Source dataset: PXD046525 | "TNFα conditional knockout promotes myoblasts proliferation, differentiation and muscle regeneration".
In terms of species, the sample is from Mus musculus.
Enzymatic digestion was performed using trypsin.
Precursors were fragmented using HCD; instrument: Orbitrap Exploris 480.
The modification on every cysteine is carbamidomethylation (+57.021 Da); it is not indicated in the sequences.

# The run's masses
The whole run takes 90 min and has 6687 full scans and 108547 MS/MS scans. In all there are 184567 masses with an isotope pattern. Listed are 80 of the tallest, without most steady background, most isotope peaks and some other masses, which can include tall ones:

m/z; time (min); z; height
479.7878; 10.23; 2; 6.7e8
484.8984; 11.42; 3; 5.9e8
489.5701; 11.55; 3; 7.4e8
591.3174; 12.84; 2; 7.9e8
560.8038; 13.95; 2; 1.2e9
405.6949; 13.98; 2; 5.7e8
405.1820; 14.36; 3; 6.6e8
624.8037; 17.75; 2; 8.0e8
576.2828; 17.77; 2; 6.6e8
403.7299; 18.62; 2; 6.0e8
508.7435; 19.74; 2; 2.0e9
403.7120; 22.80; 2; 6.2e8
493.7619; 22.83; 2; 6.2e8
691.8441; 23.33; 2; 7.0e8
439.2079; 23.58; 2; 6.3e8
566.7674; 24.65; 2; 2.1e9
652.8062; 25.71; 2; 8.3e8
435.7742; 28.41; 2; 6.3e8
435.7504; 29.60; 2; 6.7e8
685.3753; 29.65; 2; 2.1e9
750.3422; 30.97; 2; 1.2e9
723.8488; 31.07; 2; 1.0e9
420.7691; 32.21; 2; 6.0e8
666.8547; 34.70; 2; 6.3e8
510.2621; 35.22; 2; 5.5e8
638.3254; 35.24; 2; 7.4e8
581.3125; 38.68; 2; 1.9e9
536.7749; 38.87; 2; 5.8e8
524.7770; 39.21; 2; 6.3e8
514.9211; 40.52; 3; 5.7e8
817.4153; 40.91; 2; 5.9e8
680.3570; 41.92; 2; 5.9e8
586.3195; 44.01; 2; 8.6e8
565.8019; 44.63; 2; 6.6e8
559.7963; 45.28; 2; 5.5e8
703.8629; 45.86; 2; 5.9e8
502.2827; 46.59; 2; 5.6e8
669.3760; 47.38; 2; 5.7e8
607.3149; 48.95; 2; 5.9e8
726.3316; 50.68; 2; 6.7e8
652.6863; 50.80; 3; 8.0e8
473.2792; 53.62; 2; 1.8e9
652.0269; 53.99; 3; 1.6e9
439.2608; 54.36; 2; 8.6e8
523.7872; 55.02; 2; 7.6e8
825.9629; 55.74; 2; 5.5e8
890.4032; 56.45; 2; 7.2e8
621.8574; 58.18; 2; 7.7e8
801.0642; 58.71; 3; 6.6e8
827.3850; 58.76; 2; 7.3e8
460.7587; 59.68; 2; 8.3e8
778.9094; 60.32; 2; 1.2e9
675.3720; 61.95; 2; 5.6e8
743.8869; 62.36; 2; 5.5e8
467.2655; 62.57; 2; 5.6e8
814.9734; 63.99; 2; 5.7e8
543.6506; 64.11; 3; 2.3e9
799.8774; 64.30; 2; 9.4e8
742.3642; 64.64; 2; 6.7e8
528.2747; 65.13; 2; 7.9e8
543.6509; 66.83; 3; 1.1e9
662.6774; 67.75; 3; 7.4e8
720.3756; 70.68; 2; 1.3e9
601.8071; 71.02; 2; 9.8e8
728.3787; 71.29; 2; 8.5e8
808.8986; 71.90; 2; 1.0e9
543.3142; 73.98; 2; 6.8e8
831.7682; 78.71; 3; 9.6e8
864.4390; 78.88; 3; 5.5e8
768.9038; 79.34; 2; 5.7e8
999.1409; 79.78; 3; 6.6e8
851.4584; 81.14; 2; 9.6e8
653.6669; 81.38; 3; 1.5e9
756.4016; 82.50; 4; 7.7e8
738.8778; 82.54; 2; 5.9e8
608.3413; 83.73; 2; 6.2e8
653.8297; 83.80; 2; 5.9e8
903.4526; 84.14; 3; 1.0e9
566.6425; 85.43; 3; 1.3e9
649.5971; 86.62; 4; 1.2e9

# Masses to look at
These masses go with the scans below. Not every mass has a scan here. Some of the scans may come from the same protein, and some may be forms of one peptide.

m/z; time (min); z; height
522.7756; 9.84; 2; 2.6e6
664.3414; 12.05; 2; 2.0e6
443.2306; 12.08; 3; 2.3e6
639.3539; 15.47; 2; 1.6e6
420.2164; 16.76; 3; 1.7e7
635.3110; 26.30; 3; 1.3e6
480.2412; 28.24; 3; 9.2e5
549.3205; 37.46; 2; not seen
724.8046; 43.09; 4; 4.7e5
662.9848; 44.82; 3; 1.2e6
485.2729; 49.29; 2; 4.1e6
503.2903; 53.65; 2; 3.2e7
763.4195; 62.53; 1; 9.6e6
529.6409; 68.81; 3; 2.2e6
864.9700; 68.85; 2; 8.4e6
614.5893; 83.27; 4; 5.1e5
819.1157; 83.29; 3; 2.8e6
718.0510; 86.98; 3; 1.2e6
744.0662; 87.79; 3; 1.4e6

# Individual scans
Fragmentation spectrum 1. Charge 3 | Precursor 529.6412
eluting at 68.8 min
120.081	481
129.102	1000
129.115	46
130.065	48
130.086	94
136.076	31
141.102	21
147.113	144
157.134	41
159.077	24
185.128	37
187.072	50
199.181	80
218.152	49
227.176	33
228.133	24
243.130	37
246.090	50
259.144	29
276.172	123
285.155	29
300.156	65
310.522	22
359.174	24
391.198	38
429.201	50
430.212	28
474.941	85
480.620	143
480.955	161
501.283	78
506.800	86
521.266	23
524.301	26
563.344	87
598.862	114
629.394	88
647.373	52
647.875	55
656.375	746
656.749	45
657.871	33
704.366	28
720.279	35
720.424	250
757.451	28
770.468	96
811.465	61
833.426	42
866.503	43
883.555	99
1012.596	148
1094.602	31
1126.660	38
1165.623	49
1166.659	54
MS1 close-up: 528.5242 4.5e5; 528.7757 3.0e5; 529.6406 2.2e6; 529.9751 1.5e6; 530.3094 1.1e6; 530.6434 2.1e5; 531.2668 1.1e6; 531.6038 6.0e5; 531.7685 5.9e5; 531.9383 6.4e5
Fragment assignments: 147.113 = y(1) +K, 218.152 = y(2) +A, 501.283 = y(4) +PW, 770.468 = y(6) +LR, 883.555 = y(7) +L, 1012.596 = y(8) +E, 506.800 = y(8) 2+, 563.344 = y(9) 2+ +L, 598.862 = y(10) 2+ +A, 656.375 = y(11) 2+ +D, 720.424 = y(12) 2+ +K, 480.620 = y(12) 3+, 276.172 = b(2) +FK, 391.198 = b(3) +D, 704.366 = b(6) +ALE, 129.102 = y(1)-H2O, 130.086 = y(1)-NH3, 647.373 = y(11)-H2O 2+, 259.144 = b(2)-NH3, 1166.659 = b(10)-NH3, 157.134 = internal AL-CO, 159.077 = internal DA-CO, 185.128 = internal AL, 187.072 = internal DA, 199.181 = internal LL-CO, 227.176 = internal LL, 300.156 = internal DAL, 429.201 = internal DALE, 120.081 = imm(F), 129.115 = imm(R), 480.955 = y(12) 3+ isotope, 647.875 = y(11)-H2O 2+ isotope
Leading candidate: FKDALELLRPWAK
Estimated probability: 99%
Protein: Tetratricopeptide repeat protein 39B (Ttc39b, Q8BYY4)

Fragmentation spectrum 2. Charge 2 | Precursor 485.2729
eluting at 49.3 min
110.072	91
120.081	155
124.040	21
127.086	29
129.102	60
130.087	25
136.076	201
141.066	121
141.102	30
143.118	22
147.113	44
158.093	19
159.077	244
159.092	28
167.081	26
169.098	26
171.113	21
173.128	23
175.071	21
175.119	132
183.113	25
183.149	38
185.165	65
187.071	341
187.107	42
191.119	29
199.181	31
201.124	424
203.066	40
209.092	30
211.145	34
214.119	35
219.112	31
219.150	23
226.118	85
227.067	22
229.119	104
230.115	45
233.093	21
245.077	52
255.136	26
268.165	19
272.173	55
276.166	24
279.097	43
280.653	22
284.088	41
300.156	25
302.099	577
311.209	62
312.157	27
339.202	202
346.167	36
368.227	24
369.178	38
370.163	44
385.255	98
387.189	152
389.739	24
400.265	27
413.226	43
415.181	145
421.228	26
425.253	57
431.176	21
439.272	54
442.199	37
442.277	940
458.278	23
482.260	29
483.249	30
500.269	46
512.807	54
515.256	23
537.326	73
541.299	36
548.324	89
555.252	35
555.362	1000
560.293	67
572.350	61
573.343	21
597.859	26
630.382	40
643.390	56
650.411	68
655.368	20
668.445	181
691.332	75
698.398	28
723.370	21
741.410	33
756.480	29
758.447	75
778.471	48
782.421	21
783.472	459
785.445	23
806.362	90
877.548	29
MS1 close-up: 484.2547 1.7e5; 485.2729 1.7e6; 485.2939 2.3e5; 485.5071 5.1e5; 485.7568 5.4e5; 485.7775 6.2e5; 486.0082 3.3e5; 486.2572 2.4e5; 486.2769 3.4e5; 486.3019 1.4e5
Fragment assignments: 175.119 = y(1) +R, 385.255 = y(3) +PL, 442.277 = y(4) +G, 555.362 = y(5) +L, 668.445 = y(6) +I, 783.472 = y(7) +D, 187.071 = b(2) +GE, 302.099 = b(3) +D, 415.181 = b(4) +I, 158.093 = y(1)-NH3, 368.227 = y(3)-NH3, 425.253 = y(4)-NH3, 284.088 = b(3)-H2O, 159.077 = a(2), 387.189 = a(4), 143.118 = internal LG-CO, 171.113 = internal LG, 183.149 = internal PL-CO, 201.124 = internal DI-CO, 211.145 = internal PL, 227.067 = internal ED-H2O, 229.119 = internal DI, 245.077 = internal ED, 268.165 = internal LGP
Leading candidate: GEDILGPLR
Estimated probability: 99%
Protein: Methionine--tRNA ligase, cytoplasmic (Mars1, Q68FL6)

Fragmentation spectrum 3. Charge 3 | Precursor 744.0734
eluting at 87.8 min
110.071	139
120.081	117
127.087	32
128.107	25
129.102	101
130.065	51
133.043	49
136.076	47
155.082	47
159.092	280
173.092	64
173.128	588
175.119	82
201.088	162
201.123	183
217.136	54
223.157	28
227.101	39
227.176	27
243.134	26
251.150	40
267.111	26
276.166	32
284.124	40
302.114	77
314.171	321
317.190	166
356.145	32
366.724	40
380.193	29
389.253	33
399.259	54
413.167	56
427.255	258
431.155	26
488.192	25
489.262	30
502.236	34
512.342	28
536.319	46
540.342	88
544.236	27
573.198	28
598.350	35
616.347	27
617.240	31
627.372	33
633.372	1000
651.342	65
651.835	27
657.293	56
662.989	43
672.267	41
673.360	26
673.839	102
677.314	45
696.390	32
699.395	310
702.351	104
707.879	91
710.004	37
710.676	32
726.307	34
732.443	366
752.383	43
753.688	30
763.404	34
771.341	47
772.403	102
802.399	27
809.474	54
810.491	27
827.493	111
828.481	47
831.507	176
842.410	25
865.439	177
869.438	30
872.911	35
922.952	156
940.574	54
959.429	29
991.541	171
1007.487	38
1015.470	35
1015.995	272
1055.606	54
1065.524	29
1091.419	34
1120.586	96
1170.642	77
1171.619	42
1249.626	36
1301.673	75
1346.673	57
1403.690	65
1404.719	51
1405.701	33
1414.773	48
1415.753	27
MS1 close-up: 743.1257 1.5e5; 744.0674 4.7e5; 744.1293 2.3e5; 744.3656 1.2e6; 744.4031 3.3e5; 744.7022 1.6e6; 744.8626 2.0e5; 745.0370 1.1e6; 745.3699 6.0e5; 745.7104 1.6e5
Fragment assignments: 175.119 = y(1) +R, 276.166 = y(2) +T, 389.253 = y(3) +L, 536.319 = y(4) +F, 633.372 = y(5) +P, 317.190 = y(5) 2+, 732.443 = y(6) +V, 366.724 = y(6) 2+, 831.507 = y(7) +V, 991.541 = y(8) +C, 1120.586 = y(9) +E, 1249.626 = y(10) +E, 1346.673 = y(11) +P, 673.839 = y(11) 2+, 1403.690 = y(12) +G, 702.351 = y(12) 2+, 802.399 = y(14) 2+ +TV, 201.088 = b(2) +AE, 314.171 = b(3) +L, 427.255 = b(4) +L, 540.342 = b(5) +I, 627.372 = b(6) +S, 827.493 = b(8) +TV, 616.347 = y(5)-NH3, 809.474 = b(8)-H2O, 173.092 = a(2), 399.259 = a(4), 512.342 = a(5), 127.087 = internal GP-CO, 155.082 = internal GP, 173.128 = internal IS-CO, 201.123 = internal IS, 227.101 = internal PE, 227.176 = internal LL, 243.134 = internal EL, 284.124 = internal GPE, 356.145 = internal PEE, 413.167 = internal GPEE, 120.081 = imm(F), 133.043 = imm(C(cam))
Leading candidate: AELLISTVGPEECVVPFLTR
Estimated probability: 90%
Protein: Methionine--tRNA ligase, cytoplasmic (Mars1, Q68FL6)

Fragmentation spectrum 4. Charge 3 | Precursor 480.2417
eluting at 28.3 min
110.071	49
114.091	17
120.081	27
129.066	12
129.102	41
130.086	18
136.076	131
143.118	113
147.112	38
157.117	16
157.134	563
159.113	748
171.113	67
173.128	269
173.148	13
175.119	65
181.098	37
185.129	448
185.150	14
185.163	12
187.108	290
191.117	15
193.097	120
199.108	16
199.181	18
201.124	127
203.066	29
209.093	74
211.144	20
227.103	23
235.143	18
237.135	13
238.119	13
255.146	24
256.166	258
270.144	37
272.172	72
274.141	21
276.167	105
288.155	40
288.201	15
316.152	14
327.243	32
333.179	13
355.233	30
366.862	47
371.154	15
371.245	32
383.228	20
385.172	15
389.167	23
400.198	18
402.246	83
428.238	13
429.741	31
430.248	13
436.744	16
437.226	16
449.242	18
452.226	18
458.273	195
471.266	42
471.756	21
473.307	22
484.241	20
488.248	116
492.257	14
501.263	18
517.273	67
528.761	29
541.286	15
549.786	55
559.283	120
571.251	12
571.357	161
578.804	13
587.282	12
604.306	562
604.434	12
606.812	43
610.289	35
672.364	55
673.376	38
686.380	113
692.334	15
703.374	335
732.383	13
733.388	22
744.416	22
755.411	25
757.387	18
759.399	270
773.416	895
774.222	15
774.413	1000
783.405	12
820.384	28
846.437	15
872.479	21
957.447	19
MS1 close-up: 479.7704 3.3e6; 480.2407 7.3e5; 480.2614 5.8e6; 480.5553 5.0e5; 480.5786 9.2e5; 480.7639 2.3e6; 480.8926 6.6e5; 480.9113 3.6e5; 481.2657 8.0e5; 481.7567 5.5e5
Fragment assignments: 175.119 = y(1) +R, 288.201 = y(2) +I, 673.376 = y(5) +THF, 744.416 = y(6) +A, 872.479 = y(7) +Q, 436.744 = y(7) 2+, 501.263 = y(8) 2+ +E, 549.786 = y(9) 2+ +P, 606.812 = y(11) 2+ +GG, 437.226 = y(12) 3+ +P, 227.103 = b(2) +EP, 492.257 = y(8)-H2O 2+, 541.286 = y(9)-NH3 2+, 209.093 = b(2)-H2O, 199.108 = a(2), 110.071 = imm(H), 120.081 = imm(F)
Leading candidate: EPGGPEQATHFIR
Estimated probability: 90%
Protein: Atrial natriuretic peptide receptor 2 (Npr2, Q6VVW5)
Likely interfering peptide: ALAVSDLNR, 2+, precursor 479.77. Ions: 185.129 = b(2), 256.166 = b(3), 355.233 = b(4), 402.246 = y(3), 517.273 = y(4), 604.306 = y(5), 703.374 = y(6), 774.413 = y(7)

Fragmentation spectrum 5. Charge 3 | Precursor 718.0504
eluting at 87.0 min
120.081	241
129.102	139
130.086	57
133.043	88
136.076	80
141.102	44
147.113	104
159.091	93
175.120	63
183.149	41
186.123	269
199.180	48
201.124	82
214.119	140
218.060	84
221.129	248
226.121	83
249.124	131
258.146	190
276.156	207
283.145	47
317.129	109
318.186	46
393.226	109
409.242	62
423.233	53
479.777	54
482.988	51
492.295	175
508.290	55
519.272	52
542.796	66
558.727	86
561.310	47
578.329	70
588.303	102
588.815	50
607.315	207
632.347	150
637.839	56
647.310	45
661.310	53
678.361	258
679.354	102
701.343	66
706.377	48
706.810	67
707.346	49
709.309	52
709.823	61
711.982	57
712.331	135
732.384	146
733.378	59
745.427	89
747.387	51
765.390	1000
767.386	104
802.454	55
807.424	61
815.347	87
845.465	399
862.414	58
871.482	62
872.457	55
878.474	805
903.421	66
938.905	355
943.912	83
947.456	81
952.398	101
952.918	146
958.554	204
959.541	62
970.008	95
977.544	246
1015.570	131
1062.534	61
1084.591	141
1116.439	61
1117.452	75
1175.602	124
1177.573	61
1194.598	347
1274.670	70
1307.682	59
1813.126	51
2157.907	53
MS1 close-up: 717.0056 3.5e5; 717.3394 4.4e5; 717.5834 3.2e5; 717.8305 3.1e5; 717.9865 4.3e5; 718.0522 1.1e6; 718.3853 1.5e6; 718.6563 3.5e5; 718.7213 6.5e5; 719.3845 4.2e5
Fragment assignments: 175.120 = y(1) +R, 393.226 = y(3) +FA, 492.295 = y(4) +V, 607.315 = y(5) +D, 678.361 = y(6) +A, 765.390 = y(7) +S, 878.474 = y(8) +L, 977.544 = y(9) +V, 1194.598 = y(11) +GC, 1307.682 = y(12) +I, 970.008 = y(18) 2+, 214.119 = b(2) +NV, 561.310 = b(5) +PHL, 732.384 = b(7) +GN, 845.465 = b(8) +I, 423.233 = b(8) 2+, 958.554 = b(9) +I, 479.777 = b(9) 2+, 1015.570 = b(10) +G, 508.290 = b(10) 2+, 1175.602 = b(11) +C, 588.303 = b(11) 2+, 1274.670 = b(12) +V, 637.839 = b(12) 2+, 747.387 = y(7)-H2O, 959.541 = y(9)-H2O, 1177.573 = y(11)-NH3, 186.123 = a(2), 201.124 = internal LS, 218.060 = internal GC, 317.129 = internal GCV, 519.272 = internal PHLGN, 120.081 = imm(F), 133.043 = imm(C(cam))
Leading candidate: NVPHLGNIIGCVLSADVFAR
Estimated probability: 99%
Protein: Methionine--tRNA ligase, cytoplasmic (Mars1, Q68FL6)

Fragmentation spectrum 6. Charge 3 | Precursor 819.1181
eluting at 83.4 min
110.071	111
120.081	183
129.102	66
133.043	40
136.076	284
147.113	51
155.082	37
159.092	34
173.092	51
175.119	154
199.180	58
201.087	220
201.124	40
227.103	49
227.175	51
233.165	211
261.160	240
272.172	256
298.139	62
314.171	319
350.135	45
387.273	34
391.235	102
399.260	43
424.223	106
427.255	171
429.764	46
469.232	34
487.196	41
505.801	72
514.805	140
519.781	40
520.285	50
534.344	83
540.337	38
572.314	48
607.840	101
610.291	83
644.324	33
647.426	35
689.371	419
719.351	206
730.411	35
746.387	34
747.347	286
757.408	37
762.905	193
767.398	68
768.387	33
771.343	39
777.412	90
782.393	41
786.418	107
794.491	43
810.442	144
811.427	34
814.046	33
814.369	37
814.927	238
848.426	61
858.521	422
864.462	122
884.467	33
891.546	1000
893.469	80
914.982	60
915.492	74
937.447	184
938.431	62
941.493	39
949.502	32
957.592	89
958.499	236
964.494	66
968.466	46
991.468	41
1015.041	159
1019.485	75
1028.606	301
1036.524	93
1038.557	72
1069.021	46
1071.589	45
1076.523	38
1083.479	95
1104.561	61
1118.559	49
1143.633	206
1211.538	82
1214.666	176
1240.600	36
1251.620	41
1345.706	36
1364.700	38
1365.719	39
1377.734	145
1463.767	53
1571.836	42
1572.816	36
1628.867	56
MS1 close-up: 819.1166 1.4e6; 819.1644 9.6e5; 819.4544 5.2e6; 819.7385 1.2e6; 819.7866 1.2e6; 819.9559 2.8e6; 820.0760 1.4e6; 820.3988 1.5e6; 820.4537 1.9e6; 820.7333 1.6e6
Compared with scan 3, the neutral mass is about 225.13 Da heavier. Shared peaks include scan 3's b(2), b(3), b(4) and b(5). Shifted by that mass, divided by the ion's charge: that scan's y(5) to 858.521 (y(7) here), y(5) 2+ to 429.764 (y(7) 2+ here), y(6) to 957.592 (y(8) here), y(11) to 1571.836 (y(13) here), y(11) 2+ to 786.418 (y(13) 2+ here).
Fragment assignments: 147.113 = y(1) +K, 858.521 = y(7), 429.764 = y(7) 2+, 957.592 = y(8) +V, 1571.836 = y(13), 786.418 = y(13) 2+, 1628.867 = y(14) +G, 814.927 = y(14) 2+, 864.462 = y(15) 2+ +V, 914.982 = y(16) 2+ +T, 958.499 = y(17) 2+ +S, 1015.041 = y(18) 2+ +I, 1071.589 = y(19) 2+ +L, 201.087 = b(2) +AE, 314.171 = b(3) +L, 427.255 = b(4) +L, 540.337 = b(5) +I, 129.102 = y(1)-H2O, 777.412 = y(13)-H2O 2+, 949.502 = y(17)-H2O 2+, 173.092 = a(2), 399.260 = a(4), 120.081 = imm(F), 133.043 = imm(C(cam)), 915.492 = y(16) 2+ isotope
Leading candidate: AELLISTVGPEECVVPFLTRPK
Estimated probability: 99%
Protein: Methionine--tRNA ligase, cytoplasmic (Mars1, Q68FL6)

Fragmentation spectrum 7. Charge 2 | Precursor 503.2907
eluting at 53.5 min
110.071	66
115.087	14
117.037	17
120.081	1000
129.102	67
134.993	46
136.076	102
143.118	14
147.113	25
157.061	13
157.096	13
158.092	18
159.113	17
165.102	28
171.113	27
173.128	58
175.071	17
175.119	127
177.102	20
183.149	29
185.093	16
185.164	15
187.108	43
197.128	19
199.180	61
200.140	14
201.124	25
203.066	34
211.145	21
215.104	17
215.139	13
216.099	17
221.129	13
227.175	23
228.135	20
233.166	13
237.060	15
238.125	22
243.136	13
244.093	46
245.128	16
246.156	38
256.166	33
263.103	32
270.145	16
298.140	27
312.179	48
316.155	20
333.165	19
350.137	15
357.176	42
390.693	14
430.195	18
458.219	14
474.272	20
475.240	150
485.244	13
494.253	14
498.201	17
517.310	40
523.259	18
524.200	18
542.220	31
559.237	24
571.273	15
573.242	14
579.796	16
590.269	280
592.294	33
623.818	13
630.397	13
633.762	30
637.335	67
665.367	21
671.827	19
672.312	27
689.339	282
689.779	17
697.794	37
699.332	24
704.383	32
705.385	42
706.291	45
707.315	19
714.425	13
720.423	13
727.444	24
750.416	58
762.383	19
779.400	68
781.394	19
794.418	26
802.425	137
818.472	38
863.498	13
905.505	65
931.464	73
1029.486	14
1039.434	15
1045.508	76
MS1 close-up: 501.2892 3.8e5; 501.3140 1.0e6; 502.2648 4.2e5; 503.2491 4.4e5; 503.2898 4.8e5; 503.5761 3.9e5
Fragment assignments: 175.119 = y(1) +R, 246.156 = y(2) +A, 474.272 = y(4) +LD, 637.335 = y(5) +Y, 750.416 = y(6) +L, 863.498 = y(7) +L, 256.166 = b(3) +AAL, 158.092 = y(1)-NH3, 115.087 = a(2), 136.076 = imm(Y)
Leading candidate: AALLYLDAR
Estimated probability: 90%
Protein: Atrial natriuretic peptide receptor 2 (Npr2, Q6VVW5)

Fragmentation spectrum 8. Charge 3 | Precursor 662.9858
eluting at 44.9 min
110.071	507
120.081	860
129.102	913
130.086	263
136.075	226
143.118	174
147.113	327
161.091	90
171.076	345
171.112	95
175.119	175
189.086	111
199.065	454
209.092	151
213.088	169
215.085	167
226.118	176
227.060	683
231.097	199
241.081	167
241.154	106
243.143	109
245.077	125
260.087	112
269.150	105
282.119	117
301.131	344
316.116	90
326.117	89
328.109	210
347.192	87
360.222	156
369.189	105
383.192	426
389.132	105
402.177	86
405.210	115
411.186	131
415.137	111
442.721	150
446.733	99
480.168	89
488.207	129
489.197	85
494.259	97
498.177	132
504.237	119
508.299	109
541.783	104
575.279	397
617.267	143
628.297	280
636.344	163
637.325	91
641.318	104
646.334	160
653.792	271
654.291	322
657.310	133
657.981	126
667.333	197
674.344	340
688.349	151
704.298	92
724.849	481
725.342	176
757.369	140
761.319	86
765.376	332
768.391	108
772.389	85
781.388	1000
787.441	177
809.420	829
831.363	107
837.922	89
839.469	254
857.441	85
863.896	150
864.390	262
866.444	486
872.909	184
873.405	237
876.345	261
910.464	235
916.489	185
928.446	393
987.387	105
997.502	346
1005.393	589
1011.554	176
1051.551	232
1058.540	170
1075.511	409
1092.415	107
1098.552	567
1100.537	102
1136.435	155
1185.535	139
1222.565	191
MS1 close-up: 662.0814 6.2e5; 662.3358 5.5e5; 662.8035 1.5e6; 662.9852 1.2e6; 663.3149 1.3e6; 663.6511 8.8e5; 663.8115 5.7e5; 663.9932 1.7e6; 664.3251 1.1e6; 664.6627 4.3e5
Fragment assignments: 147.113 = y(1) +K, 360.222 = y(4) +GGV, 636.344 = y(6) +FE, 928.446 = y(8) +YE, 1075.511 = y(9) +F, 872.909 = y(14) 2+, 243.143 = b(2) +NK, 628.297 = b(5) +QEQ, 765.376 = b(6) +H, 383.192 = b(6) 2+, 1222.565 = b(9) +FFY, 129.102 = y(1)-H2O, 130.086 = y(1)-NH3, 863.896 = y(14)-H2O 2+, 864.390 = y(14)-NH3 2+, 226.118 = b(2)-NH3, 657.310 = precursor-NH3 3+, 110.071 = imm(H), 120.081 = imm(F), 136.075 = imm(Y), 873.405 = y(14) 2+ isotope
Leading candidate: NKQEQHFFYEFEGGVK
Estimated probability: 99%
Protein: Tetratricopeptide repeat protein 39B (Ttc39b, Q8BYY4)

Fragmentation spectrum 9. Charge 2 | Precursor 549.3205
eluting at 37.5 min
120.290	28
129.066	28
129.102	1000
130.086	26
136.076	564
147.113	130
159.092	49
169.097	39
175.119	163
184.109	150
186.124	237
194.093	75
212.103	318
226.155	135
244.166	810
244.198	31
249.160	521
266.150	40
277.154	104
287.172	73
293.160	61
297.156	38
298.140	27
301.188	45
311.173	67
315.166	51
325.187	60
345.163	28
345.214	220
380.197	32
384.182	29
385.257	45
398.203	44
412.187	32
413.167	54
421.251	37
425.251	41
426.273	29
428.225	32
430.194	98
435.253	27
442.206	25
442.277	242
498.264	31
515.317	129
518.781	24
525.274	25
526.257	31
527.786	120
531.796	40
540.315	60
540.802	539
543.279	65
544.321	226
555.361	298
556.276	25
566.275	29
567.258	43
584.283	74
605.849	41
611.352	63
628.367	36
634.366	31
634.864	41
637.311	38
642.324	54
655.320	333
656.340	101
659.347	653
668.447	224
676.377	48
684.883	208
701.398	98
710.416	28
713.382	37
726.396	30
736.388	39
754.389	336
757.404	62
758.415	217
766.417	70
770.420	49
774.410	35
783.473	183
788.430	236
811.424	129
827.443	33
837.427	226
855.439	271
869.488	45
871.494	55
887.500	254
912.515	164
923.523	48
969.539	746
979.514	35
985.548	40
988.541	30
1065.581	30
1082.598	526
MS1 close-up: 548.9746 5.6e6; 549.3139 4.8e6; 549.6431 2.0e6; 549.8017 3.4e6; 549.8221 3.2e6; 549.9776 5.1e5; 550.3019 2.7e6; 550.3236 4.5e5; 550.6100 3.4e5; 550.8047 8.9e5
Relative to scan 2, this peptide measures about 128.10 Da heavier. The peaks in common include that scan's y(1), y(3), y(4), y(5), y(6) and y(7). Shifted by that mass: that scan's b(2) to 315.166 (b(3) here), b(3) to 430.194 (b(4) here), b(4) to 543.279 (b(5) here).
Fragment assignments: 175.119 = y(1) +R, 385.257 = y(3) +PL, 442.277 = y(4) +G, 555.361 = y(5) +L, 668.447 = y(6) +I, 783.473 = y(7) +D, 912.515 = y(8) +E, 969.539 = y(9) +G, 186.124 = b(2) +KG, 315.166 = b(3) +E, 430.194 = b(4) +D, 543.279 = b(5) +I, 713.382 = b(7) +LG, 923.523 = b(9) +PL, 425.251 = y(4)-NH3, 169.097 = b(2)-NH3, 297.156 = b(3)-H2O, 298.140 = b(3)-NH3, 412.187 = b(4)-H2O, 413.167 = b(4)-NH3, 526.257 = b(5)-NH3, 287.172 = a(3), 540.315 = precursor-H2O 2+, 540.802 = precursor-NH3 2+
Leading candidate: KGEDILGPLR
Estimated probability: 99%
Protein: Methionine--tRNA ligase, cytoplasmic (Mars1, Q68FL6)

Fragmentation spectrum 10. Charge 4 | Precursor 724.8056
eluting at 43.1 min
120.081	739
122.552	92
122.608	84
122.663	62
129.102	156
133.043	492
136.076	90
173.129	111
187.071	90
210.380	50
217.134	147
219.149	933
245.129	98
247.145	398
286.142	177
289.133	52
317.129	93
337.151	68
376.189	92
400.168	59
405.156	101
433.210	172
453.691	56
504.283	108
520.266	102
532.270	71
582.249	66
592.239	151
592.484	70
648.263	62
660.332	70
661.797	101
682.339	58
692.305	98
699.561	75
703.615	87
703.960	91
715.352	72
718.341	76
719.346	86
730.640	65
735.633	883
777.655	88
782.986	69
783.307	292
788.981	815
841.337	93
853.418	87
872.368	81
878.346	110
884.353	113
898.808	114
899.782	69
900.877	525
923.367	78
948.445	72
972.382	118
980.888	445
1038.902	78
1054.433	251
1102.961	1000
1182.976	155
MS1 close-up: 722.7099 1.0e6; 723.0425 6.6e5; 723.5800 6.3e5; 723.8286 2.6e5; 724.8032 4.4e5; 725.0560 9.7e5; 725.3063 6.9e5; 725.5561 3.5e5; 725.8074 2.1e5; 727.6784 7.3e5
Fragment assignments: 520.266 = y(4), 923.367 = y(7) +QCD, 661.797 = y(11) 2+, 872.368 = y(14) 2+ +YEE, 900.877 = y(15) 2+ +G, 980.888 = y(16) 2+ +C, 1054.433 = y(17) 2+ +F, 1102.961 = y(18) 2+ +P, 735.633 = y(18) 3+, 1182.976 = y(19) 2+ +C, 788.981 = y(19) 3+, 247.145 = b(2) +FV, 376.189 = b(3) +E, 433.210 = b(4) +G, 532.270 = b(5) +V, 692.305 = b(6) +C, 129.102 = y(1)-H2O, 972.382 = y(16)-NH3 2+, 219.149 = a(2), 504.283 = a(5), 187.071 = internal EG, 217.134 = internal PF-CO, 245.129 = internal PF, 286.142 = internal VEG, 317.129 = internal GVC, 120.081 = imm(F), 133.043 = imm(C(cam)), 136.076 = imm(Y)
Leading candidate: FVEGVCPFCGYEEARGDQCDRCGK
Estimated probability: 99%
Protein: Methionine--tRNA ligase, cytoplasmic (Mars1, Q68FL6)

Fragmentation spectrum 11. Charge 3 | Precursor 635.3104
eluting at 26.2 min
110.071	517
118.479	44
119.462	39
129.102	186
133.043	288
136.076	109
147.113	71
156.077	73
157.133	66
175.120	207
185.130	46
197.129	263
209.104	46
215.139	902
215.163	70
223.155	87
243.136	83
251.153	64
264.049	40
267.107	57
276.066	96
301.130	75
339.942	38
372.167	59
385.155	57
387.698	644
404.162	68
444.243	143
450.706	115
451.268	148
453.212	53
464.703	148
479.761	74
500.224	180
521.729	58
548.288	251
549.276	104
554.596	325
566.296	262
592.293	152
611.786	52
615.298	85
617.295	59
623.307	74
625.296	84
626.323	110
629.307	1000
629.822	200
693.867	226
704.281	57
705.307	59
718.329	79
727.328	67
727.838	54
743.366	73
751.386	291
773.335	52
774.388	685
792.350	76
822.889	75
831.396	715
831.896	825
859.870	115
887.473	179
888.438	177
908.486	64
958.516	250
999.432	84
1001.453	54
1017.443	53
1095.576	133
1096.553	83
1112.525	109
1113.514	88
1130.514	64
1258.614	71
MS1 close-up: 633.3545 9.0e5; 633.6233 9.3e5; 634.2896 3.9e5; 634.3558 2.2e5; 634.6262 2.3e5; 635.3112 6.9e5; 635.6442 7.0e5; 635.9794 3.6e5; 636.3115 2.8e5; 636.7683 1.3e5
Fragment assignments: 175.120 = y(1) +R, 451.268 = y(3) +IY, 566.296 = y(4) +D, 774.388 = y(6) +HA, 387.698 = y(6) 2+, 887.473 = y(7) +I, 444.243 = y(7) 2+, 958.516 = y(8) +A, 479.761 = y(8) 2+, 1095.576 = y(9) +H, 548.288 = y(9) 2+, 1258.614 = y(10) +Y, 629.822 = y(10) 2+, 693.867 = y(11) 2+ +K, 751.386 = y(12) 2+ +D, 831.396 = y(13) 2+ +C, 592.293 = y(14) 3+ +I, 243.136 = b(2) +EI, 1017.443 = b(8), 1130.514 = b(9) +I, 727.328 = b(12) 2+ +HAD, 549.276 = y(4)-NH3, 822.889 = y(13)-NH3 2+, 385.155 = b(3)-H2O, 464.703 = b(7)-H2O 2+, 999.432 = b(8)-H2O, 500.224 = b(8)-H2O 2+, 1112.525 = b(9)-H2O, 1113.514 = b(9)-NH3, 625.296 = b(10)-H2O 2+, 718.329 = b(12)-H2O 2+, 215.139 = a(2), 629.307 = precursor-H2O 3+, 157.133 = internal AI-CO, 185.130 = internal AI, 209.104 = internal HA, 223.155 = internal IH-CO, 251.153 = internal IH, 276.066 = internal CD, 301.130 = internal YH, 372.167 = internal YHA, 404.162 = internal CDK, 110.071 = imm(H), 133.043 = imm(C(cam)), 136.076 = imm(Y), 831.896 = y(13) 2+ isotope
Leading candidate: EICDKYHAIHADIYR
Estimated probability: 99%
Protein: Methionine--tRNA ligase, cytoplasmic (Mars1, Q68FL6)

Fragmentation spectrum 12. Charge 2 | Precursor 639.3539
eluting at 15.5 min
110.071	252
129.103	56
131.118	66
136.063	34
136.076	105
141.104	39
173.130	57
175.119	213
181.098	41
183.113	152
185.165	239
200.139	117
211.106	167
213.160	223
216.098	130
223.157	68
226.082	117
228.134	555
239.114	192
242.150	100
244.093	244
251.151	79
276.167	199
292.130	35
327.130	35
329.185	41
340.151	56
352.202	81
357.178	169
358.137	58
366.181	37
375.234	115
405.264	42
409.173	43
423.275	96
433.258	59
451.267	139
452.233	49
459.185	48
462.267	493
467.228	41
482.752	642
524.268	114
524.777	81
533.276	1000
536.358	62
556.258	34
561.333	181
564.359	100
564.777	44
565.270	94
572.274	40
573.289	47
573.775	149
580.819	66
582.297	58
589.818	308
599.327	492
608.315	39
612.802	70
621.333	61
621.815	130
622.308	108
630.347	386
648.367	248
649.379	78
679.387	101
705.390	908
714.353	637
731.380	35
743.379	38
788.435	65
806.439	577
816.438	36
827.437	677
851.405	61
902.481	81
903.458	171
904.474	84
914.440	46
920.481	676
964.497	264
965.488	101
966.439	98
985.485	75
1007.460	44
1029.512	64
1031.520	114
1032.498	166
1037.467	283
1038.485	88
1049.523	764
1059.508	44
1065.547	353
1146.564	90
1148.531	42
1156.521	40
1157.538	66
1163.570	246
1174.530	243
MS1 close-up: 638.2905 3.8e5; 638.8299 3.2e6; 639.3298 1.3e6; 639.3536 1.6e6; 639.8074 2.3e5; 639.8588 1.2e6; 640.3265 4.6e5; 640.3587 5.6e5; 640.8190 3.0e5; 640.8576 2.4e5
Fragment assignments: 175.119 = y(1) +R, 375.234 = y(3) +LS, 462.267 = y(4) +S, 599.327 = y(5) +H, 714.353 = y(6) +D, 827.437 = y(7) +I, 964.497 = y(8) +H, 482.752 = y(8) 2+, 1065.547 = y(9) +T, 533.276 = y(9) 2+, 589.818 = y(10) 2+ +L, 213.160 = b(2) +VL, 451.267 = b(4) +TH, 816.438 = b(7) +IDH, 582.297 = y(5)-NH3, 524.268 = y(9)-H2O 2+, 433.258 = b(4)-H2O, 185.165 = a(2), 423.275 = a(4), 630.347 = precursor-H2O 2+, 223.157 = internal HI-CO, 239.114 = internal TH, 251.151 = internal HI, 467.228 = internal THID, 110.071 = imm(H)
Leading candidate: VLTHIDHSLSR
Estimated probability: 99%
Protein: Methionine--tRNA ligase, cytoplasmic (Mars1, Q68FL6)
Likely interfering peptide: INENTGSVSVTR, 2+, precursor 638.83. Ions: 228.134 = b(2), 276.167 = y(2), 357.178 = b(3), 561.333 = y(5), 648.367 = y(6), 705.390 = y(7), 806.439 = y(8), 920.481 = y(9), 1049.523 = y(10), 1163.570 = y(11)

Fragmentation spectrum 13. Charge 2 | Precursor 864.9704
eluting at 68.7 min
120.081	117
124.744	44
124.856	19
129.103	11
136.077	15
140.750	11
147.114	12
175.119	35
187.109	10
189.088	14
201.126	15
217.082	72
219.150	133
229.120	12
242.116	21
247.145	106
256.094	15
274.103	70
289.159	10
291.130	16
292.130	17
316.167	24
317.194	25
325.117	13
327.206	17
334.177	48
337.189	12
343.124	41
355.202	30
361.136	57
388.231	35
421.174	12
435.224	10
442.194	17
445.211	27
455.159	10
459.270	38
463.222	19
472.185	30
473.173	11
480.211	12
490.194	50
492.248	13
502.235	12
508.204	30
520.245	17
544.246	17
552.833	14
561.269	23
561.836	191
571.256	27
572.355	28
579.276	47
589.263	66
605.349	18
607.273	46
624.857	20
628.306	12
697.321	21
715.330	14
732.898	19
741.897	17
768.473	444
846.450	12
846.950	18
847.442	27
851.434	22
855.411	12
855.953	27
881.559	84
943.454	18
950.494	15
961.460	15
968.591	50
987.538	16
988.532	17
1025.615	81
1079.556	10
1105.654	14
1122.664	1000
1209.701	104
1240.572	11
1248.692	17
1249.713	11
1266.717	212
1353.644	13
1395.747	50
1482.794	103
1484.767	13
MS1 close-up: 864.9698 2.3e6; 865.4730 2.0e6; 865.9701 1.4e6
Fragment assignments: 175.119 = y(1) +R, 317.194 = y(3) +AA, 388.231 = y(4) +A, 459.270 = y(5) +A, 572.355 = y(6) +L, 768.473 = y(8) +PV, 881.559 = y(9) +L, 968.591 = y(10) +S, 1025.615 = y(11) +G, 1122.664 = y(12) +P, 561.836 = y(12) 2+, 1209.701 = y(13) +S, 605.349 = y(13) 2+, 1266.717 = y(14) +G, 1395.747 = y(15) +E, 1482.794 = y(16) +S, 741.897 = y(16) 2+, 247.145 = b(2) +FV, 334.177 = b(3) +S, 463.222 = b(4) +E, 520.245 = b(5) +G, 607.273 = b(6) +S, 961.460 = b(10), 552.833 = y(12)-H2O 2+, 624.857 = y(14)-H2O 2+, 732.898 = y(16)-H2O 2+, 316.167 = b(3)-H2O, 445.211 = b(4)-H2O, 502.235 = b(5)-H2O, 589.263 = b(6)-H2O, 943.454 = b(10)-H2O, 219.150 = a(2), 435.224 = a(4), 492.248 = a(5), 579.276 = a(6), 187.109 = internal VS, 189.088 = internal SE-CO, 201.126 = internal SL, 217.082 = internal SE, 242.116 = internal GSP, 256.094 = internal SEG-H2O, 274.103 = internal SEG, 327.206 = internal LAAA, 361.136 = internal SEGS, 120.081 = imm(F)
Leading candidate: FVSEGSPGSLPVLAAAAR
Estimated probability: 99%
Protein: Methionine--tRNA ligase, cytoplasmic (Mars1, Q68FL6)

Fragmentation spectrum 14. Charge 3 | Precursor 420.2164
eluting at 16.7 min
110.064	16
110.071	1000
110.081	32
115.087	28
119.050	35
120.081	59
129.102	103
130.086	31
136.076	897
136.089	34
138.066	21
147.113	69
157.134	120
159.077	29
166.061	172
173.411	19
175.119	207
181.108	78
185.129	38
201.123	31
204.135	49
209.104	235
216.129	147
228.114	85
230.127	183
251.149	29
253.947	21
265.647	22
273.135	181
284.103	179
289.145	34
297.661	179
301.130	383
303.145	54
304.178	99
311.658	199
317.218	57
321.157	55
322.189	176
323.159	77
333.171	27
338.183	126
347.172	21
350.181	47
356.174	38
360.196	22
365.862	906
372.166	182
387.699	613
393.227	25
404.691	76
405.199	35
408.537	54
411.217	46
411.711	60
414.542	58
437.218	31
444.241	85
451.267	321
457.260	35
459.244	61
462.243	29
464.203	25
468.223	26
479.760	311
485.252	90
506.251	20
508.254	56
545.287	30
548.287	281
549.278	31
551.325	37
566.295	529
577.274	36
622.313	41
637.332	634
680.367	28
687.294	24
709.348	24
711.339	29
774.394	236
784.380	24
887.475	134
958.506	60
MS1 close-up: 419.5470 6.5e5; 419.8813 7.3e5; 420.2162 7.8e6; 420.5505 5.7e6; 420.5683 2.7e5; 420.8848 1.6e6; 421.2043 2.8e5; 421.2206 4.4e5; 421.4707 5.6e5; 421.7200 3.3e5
Relative to scan 11, the neutral mass is about 645.28 Da lighter. Shared peaks include that scan's y(4), y(6), y(6) 2+, y(7), y(7) 2+, y(8), y(8) 2+ and y(9) 2+. Shifted by that mass, divided by the ion's charge: scan 11's b(8) to 372.166 (b(3) here), b(12) 2+ to 404.691 (b(7) 2+ here).
Fragment assignments: 175.119 = y(1) +R, 338.183 = y(2) +Y, 451.267 = y(3) +I, 566.295 = y(4) +D, 637.332 = y(5) +A, 774.394 = y(6) +H, 387.699 = y(6) 2+, 887.475 = y(7) +I, 444.241 = y(7) 2+, 958.506 = y(8) +A, 479.760 = y(8) 2+, 548.287 = y(9) 2+ +H, 365.862 = y(9) 3+, 301.130 = b(2) +YH, 372.166 = b(3) +A, 485.252 = b(4) +I, 622.313 = b(5) +H, 311.658 = b(5) 2+, 404.691 = b(7) 2+ +AD, 321.157 = y(2)-NH3, 273.135 = a(2), 457.260 = a(4), 414.542 = precursor-NH3 3+, 157.134 = internal AI-CO, 181.108 = internal HA-CO, 185.129 = internal AI, 209.104 = internal HA, 251.149 = internal IH, 322.189 = internal HAI, 393.227 = internal AIHA, 437.218 = internal IHAD, 459.244 = internal HAIH, 110.071 = imm(H), 136.076 = imm(Y)
Leading candidate: YHAIHADIYR
Estimated probability: 99%
Protein: Methionine--tRNA ligase, cytoplasmic (Mars1, Q68FL6)

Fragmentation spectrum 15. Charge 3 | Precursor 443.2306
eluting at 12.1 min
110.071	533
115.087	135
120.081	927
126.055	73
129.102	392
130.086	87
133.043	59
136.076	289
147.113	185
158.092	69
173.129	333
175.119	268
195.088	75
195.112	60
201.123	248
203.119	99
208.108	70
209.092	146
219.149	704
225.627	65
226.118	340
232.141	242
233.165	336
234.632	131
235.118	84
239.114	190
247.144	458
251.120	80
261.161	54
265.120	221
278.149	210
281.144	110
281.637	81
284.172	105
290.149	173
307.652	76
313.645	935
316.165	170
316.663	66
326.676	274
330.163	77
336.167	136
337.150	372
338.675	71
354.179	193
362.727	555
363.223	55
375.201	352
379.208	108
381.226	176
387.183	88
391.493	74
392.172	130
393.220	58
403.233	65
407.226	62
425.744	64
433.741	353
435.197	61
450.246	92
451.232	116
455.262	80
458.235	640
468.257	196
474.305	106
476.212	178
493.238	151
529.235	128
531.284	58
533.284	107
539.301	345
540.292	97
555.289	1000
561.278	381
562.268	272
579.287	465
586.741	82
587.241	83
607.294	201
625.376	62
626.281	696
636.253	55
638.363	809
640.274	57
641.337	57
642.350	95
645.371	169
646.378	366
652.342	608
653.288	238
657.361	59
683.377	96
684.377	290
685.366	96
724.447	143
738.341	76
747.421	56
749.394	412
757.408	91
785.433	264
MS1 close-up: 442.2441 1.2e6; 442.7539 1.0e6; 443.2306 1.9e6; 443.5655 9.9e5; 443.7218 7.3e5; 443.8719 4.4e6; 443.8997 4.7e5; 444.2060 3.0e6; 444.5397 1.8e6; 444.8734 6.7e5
Fragment assignments: 175.119 = y(1) +R, 232.141 = y(2) +G, 458.235 = y(4) +PE, 555.289 = y(5) +P, 278.149 = y(5) 2+, 652.342 = y(6) +P, 326.676 = y(6) 2+, 749.394 = y(7) +P, 375.201 = y(7) 2+, 226.118 = b(2) +QP, 354.179 = b(3) +Q, 451.232 = b(4) +P, 579.287 = b(5) +Q, 158.092 = y(1)-NH3, 208.108 = b(2)-H2O, 209.092 = b(2)-NH3, 336.167 = b(3)-H2O, 337.150 = b(3)-NH3, 561.278 = b(5)-H2O, 562.268 = b(5)-NH3
Leading candidate: QPQPQPPPPEGR
Estimated probability: 99%
Protein: Methionine--tRNA ligase, cytoplasmic (Mars1, Q68FL6)

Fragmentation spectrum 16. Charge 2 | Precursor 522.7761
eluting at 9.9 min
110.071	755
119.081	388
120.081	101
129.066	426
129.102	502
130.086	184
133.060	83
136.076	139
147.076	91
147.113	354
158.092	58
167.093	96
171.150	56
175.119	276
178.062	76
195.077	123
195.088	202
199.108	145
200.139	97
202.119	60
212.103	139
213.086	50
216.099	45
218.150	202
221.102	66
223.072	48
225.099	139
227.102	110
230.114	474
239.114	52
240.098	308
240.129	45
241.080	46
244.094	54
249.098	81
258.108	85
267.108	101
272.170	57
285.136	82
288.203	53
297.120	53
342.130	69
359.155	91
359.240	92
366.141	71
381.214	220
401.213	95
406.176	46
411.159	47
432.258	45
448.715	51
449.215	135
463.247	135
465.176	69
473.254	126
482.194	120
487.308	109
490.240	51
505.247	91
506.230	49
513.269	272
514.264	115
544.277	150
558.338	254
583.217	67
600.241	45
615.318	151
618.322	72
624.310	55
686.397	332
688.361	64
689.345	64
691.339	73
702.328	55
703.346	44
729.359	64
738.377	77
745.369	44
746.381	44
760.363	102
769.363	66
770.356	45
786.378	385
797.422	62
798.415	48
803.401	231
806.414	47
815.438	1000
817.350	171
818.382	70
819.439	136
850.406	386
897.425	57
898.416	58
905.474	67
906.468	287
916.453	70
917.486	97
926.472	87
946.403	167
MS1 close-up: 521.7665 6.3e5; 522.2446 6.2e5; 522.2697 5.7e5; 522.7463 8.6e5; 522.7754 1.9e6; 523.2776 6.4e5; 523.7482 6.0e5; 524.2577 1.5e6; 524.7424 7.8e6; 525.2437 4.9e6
Fragment assignments: 175.119 = y(1) +R, 288.203 = y(2) +L, 359.240 = y(3) +A, 558.338 = y(5) +AQ, 686.397 = y(6) +Q, 815.438 = y(7) +E, 230.114 = b(2) +TQ, 359.155 = b(3) +E, 158.092 = y(1)-NH3, 797.422 = y(7)-H2O, 798.415 = y(7)-NH3, 926.472 = y(8)-NH3, 463.247 = y(8)-H2O 2+, 212.103 = b(2)-H2O, 213.086 = b(2)-NH3, 342.130 = b(3)-NH3, 202.119 = a(2), 514.264 = precursor-NH3 2+
Leading candidate: TQEQAQALR
Estimated probability: 99%
Protein: Atrial natriuretic peptide receptor 2 (Npr2, Q6VVW5)
Likely interfering peptide: EQGNAYYAK, 2+, precursor 522.24. Ions: 147.113 = y(1), 218.150 = y(2), 258.108 = b(2), 381.214 = y(3), 544.277 = y(4), 615.318 = y(5), 729.359 = y(6), 786.378 = y(7)

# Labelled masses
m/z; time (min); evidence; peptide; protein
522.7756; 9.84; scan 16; TQEQAQALR; Npr2
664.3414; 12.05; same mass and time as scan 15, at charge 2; QPQPQPPPPEGR; Mars1
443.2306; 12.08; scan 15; QPQPQPPPPEGR; Mars1
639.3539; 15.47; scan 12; VLTHIDHSLSR; Mars1
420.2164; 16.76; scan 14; YHAIHADIYR; Mars1
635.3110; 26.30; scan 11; EICDKYHAIHADIYR; Mars1
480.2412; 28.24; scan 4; EPGGPEQATHFIR; Npr2
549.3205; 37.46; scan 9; KGEDILGPLR; Mars1
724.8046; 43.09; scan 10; FVEGVCPFCGYEEARGDQCDRCGK; Mars1
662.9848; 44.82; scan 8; NKQEQHFFYEFEGGVK; Ttc39b
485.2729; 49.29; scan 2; GEDILGPLR; Mars1
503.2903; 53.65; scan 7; AALLYLDAR; Npr2
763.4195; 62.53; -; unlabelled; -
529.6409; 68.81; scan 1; FKDALELLRPWAK; Ttc39b
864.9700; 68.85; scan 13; FVSEGSPGSLPVLAAAAR; Mars1
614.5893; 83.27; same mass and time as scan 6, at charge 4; AELLISTVGPEECVVPFLTRPK; Mars1
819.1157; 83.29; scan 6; AELLISTVGPEECVVPFLTRPK; Mars1
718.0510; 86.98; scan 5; NVPHLGNIIGCVLSADVFAR; Mars1
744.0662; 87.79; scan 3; AELLISTVGPEECVVPFLTR; Mars1

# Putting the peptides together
- Scans 1 and 8: 2 peptides of Tetratricopeptide repeat protein 39B (Ttc39b, Q8BYY4). These scans cover residues 86-98 and 222-237 of its 617 residues.
- Scans 2, 3, 5, 6, 9, 10, 11, 12, 13, 14 and 15: 11 peptides of Methionine--tRNA ligase, cytoplasmic (Mars1, Q68FL6). These scans cover residues 4-21, 26-47, 109-118, 120-130, 205-216, 279-298, 333-347 and 402-425 of its 902 residues.
- Scans 4, 7 and 16: 3 peptides of Atrial natriuretic peptide receptor 2 (Npr2, Q6VVW5). These scans cover residues 166-174, 206-218 and 279-287 of its 1047 residues.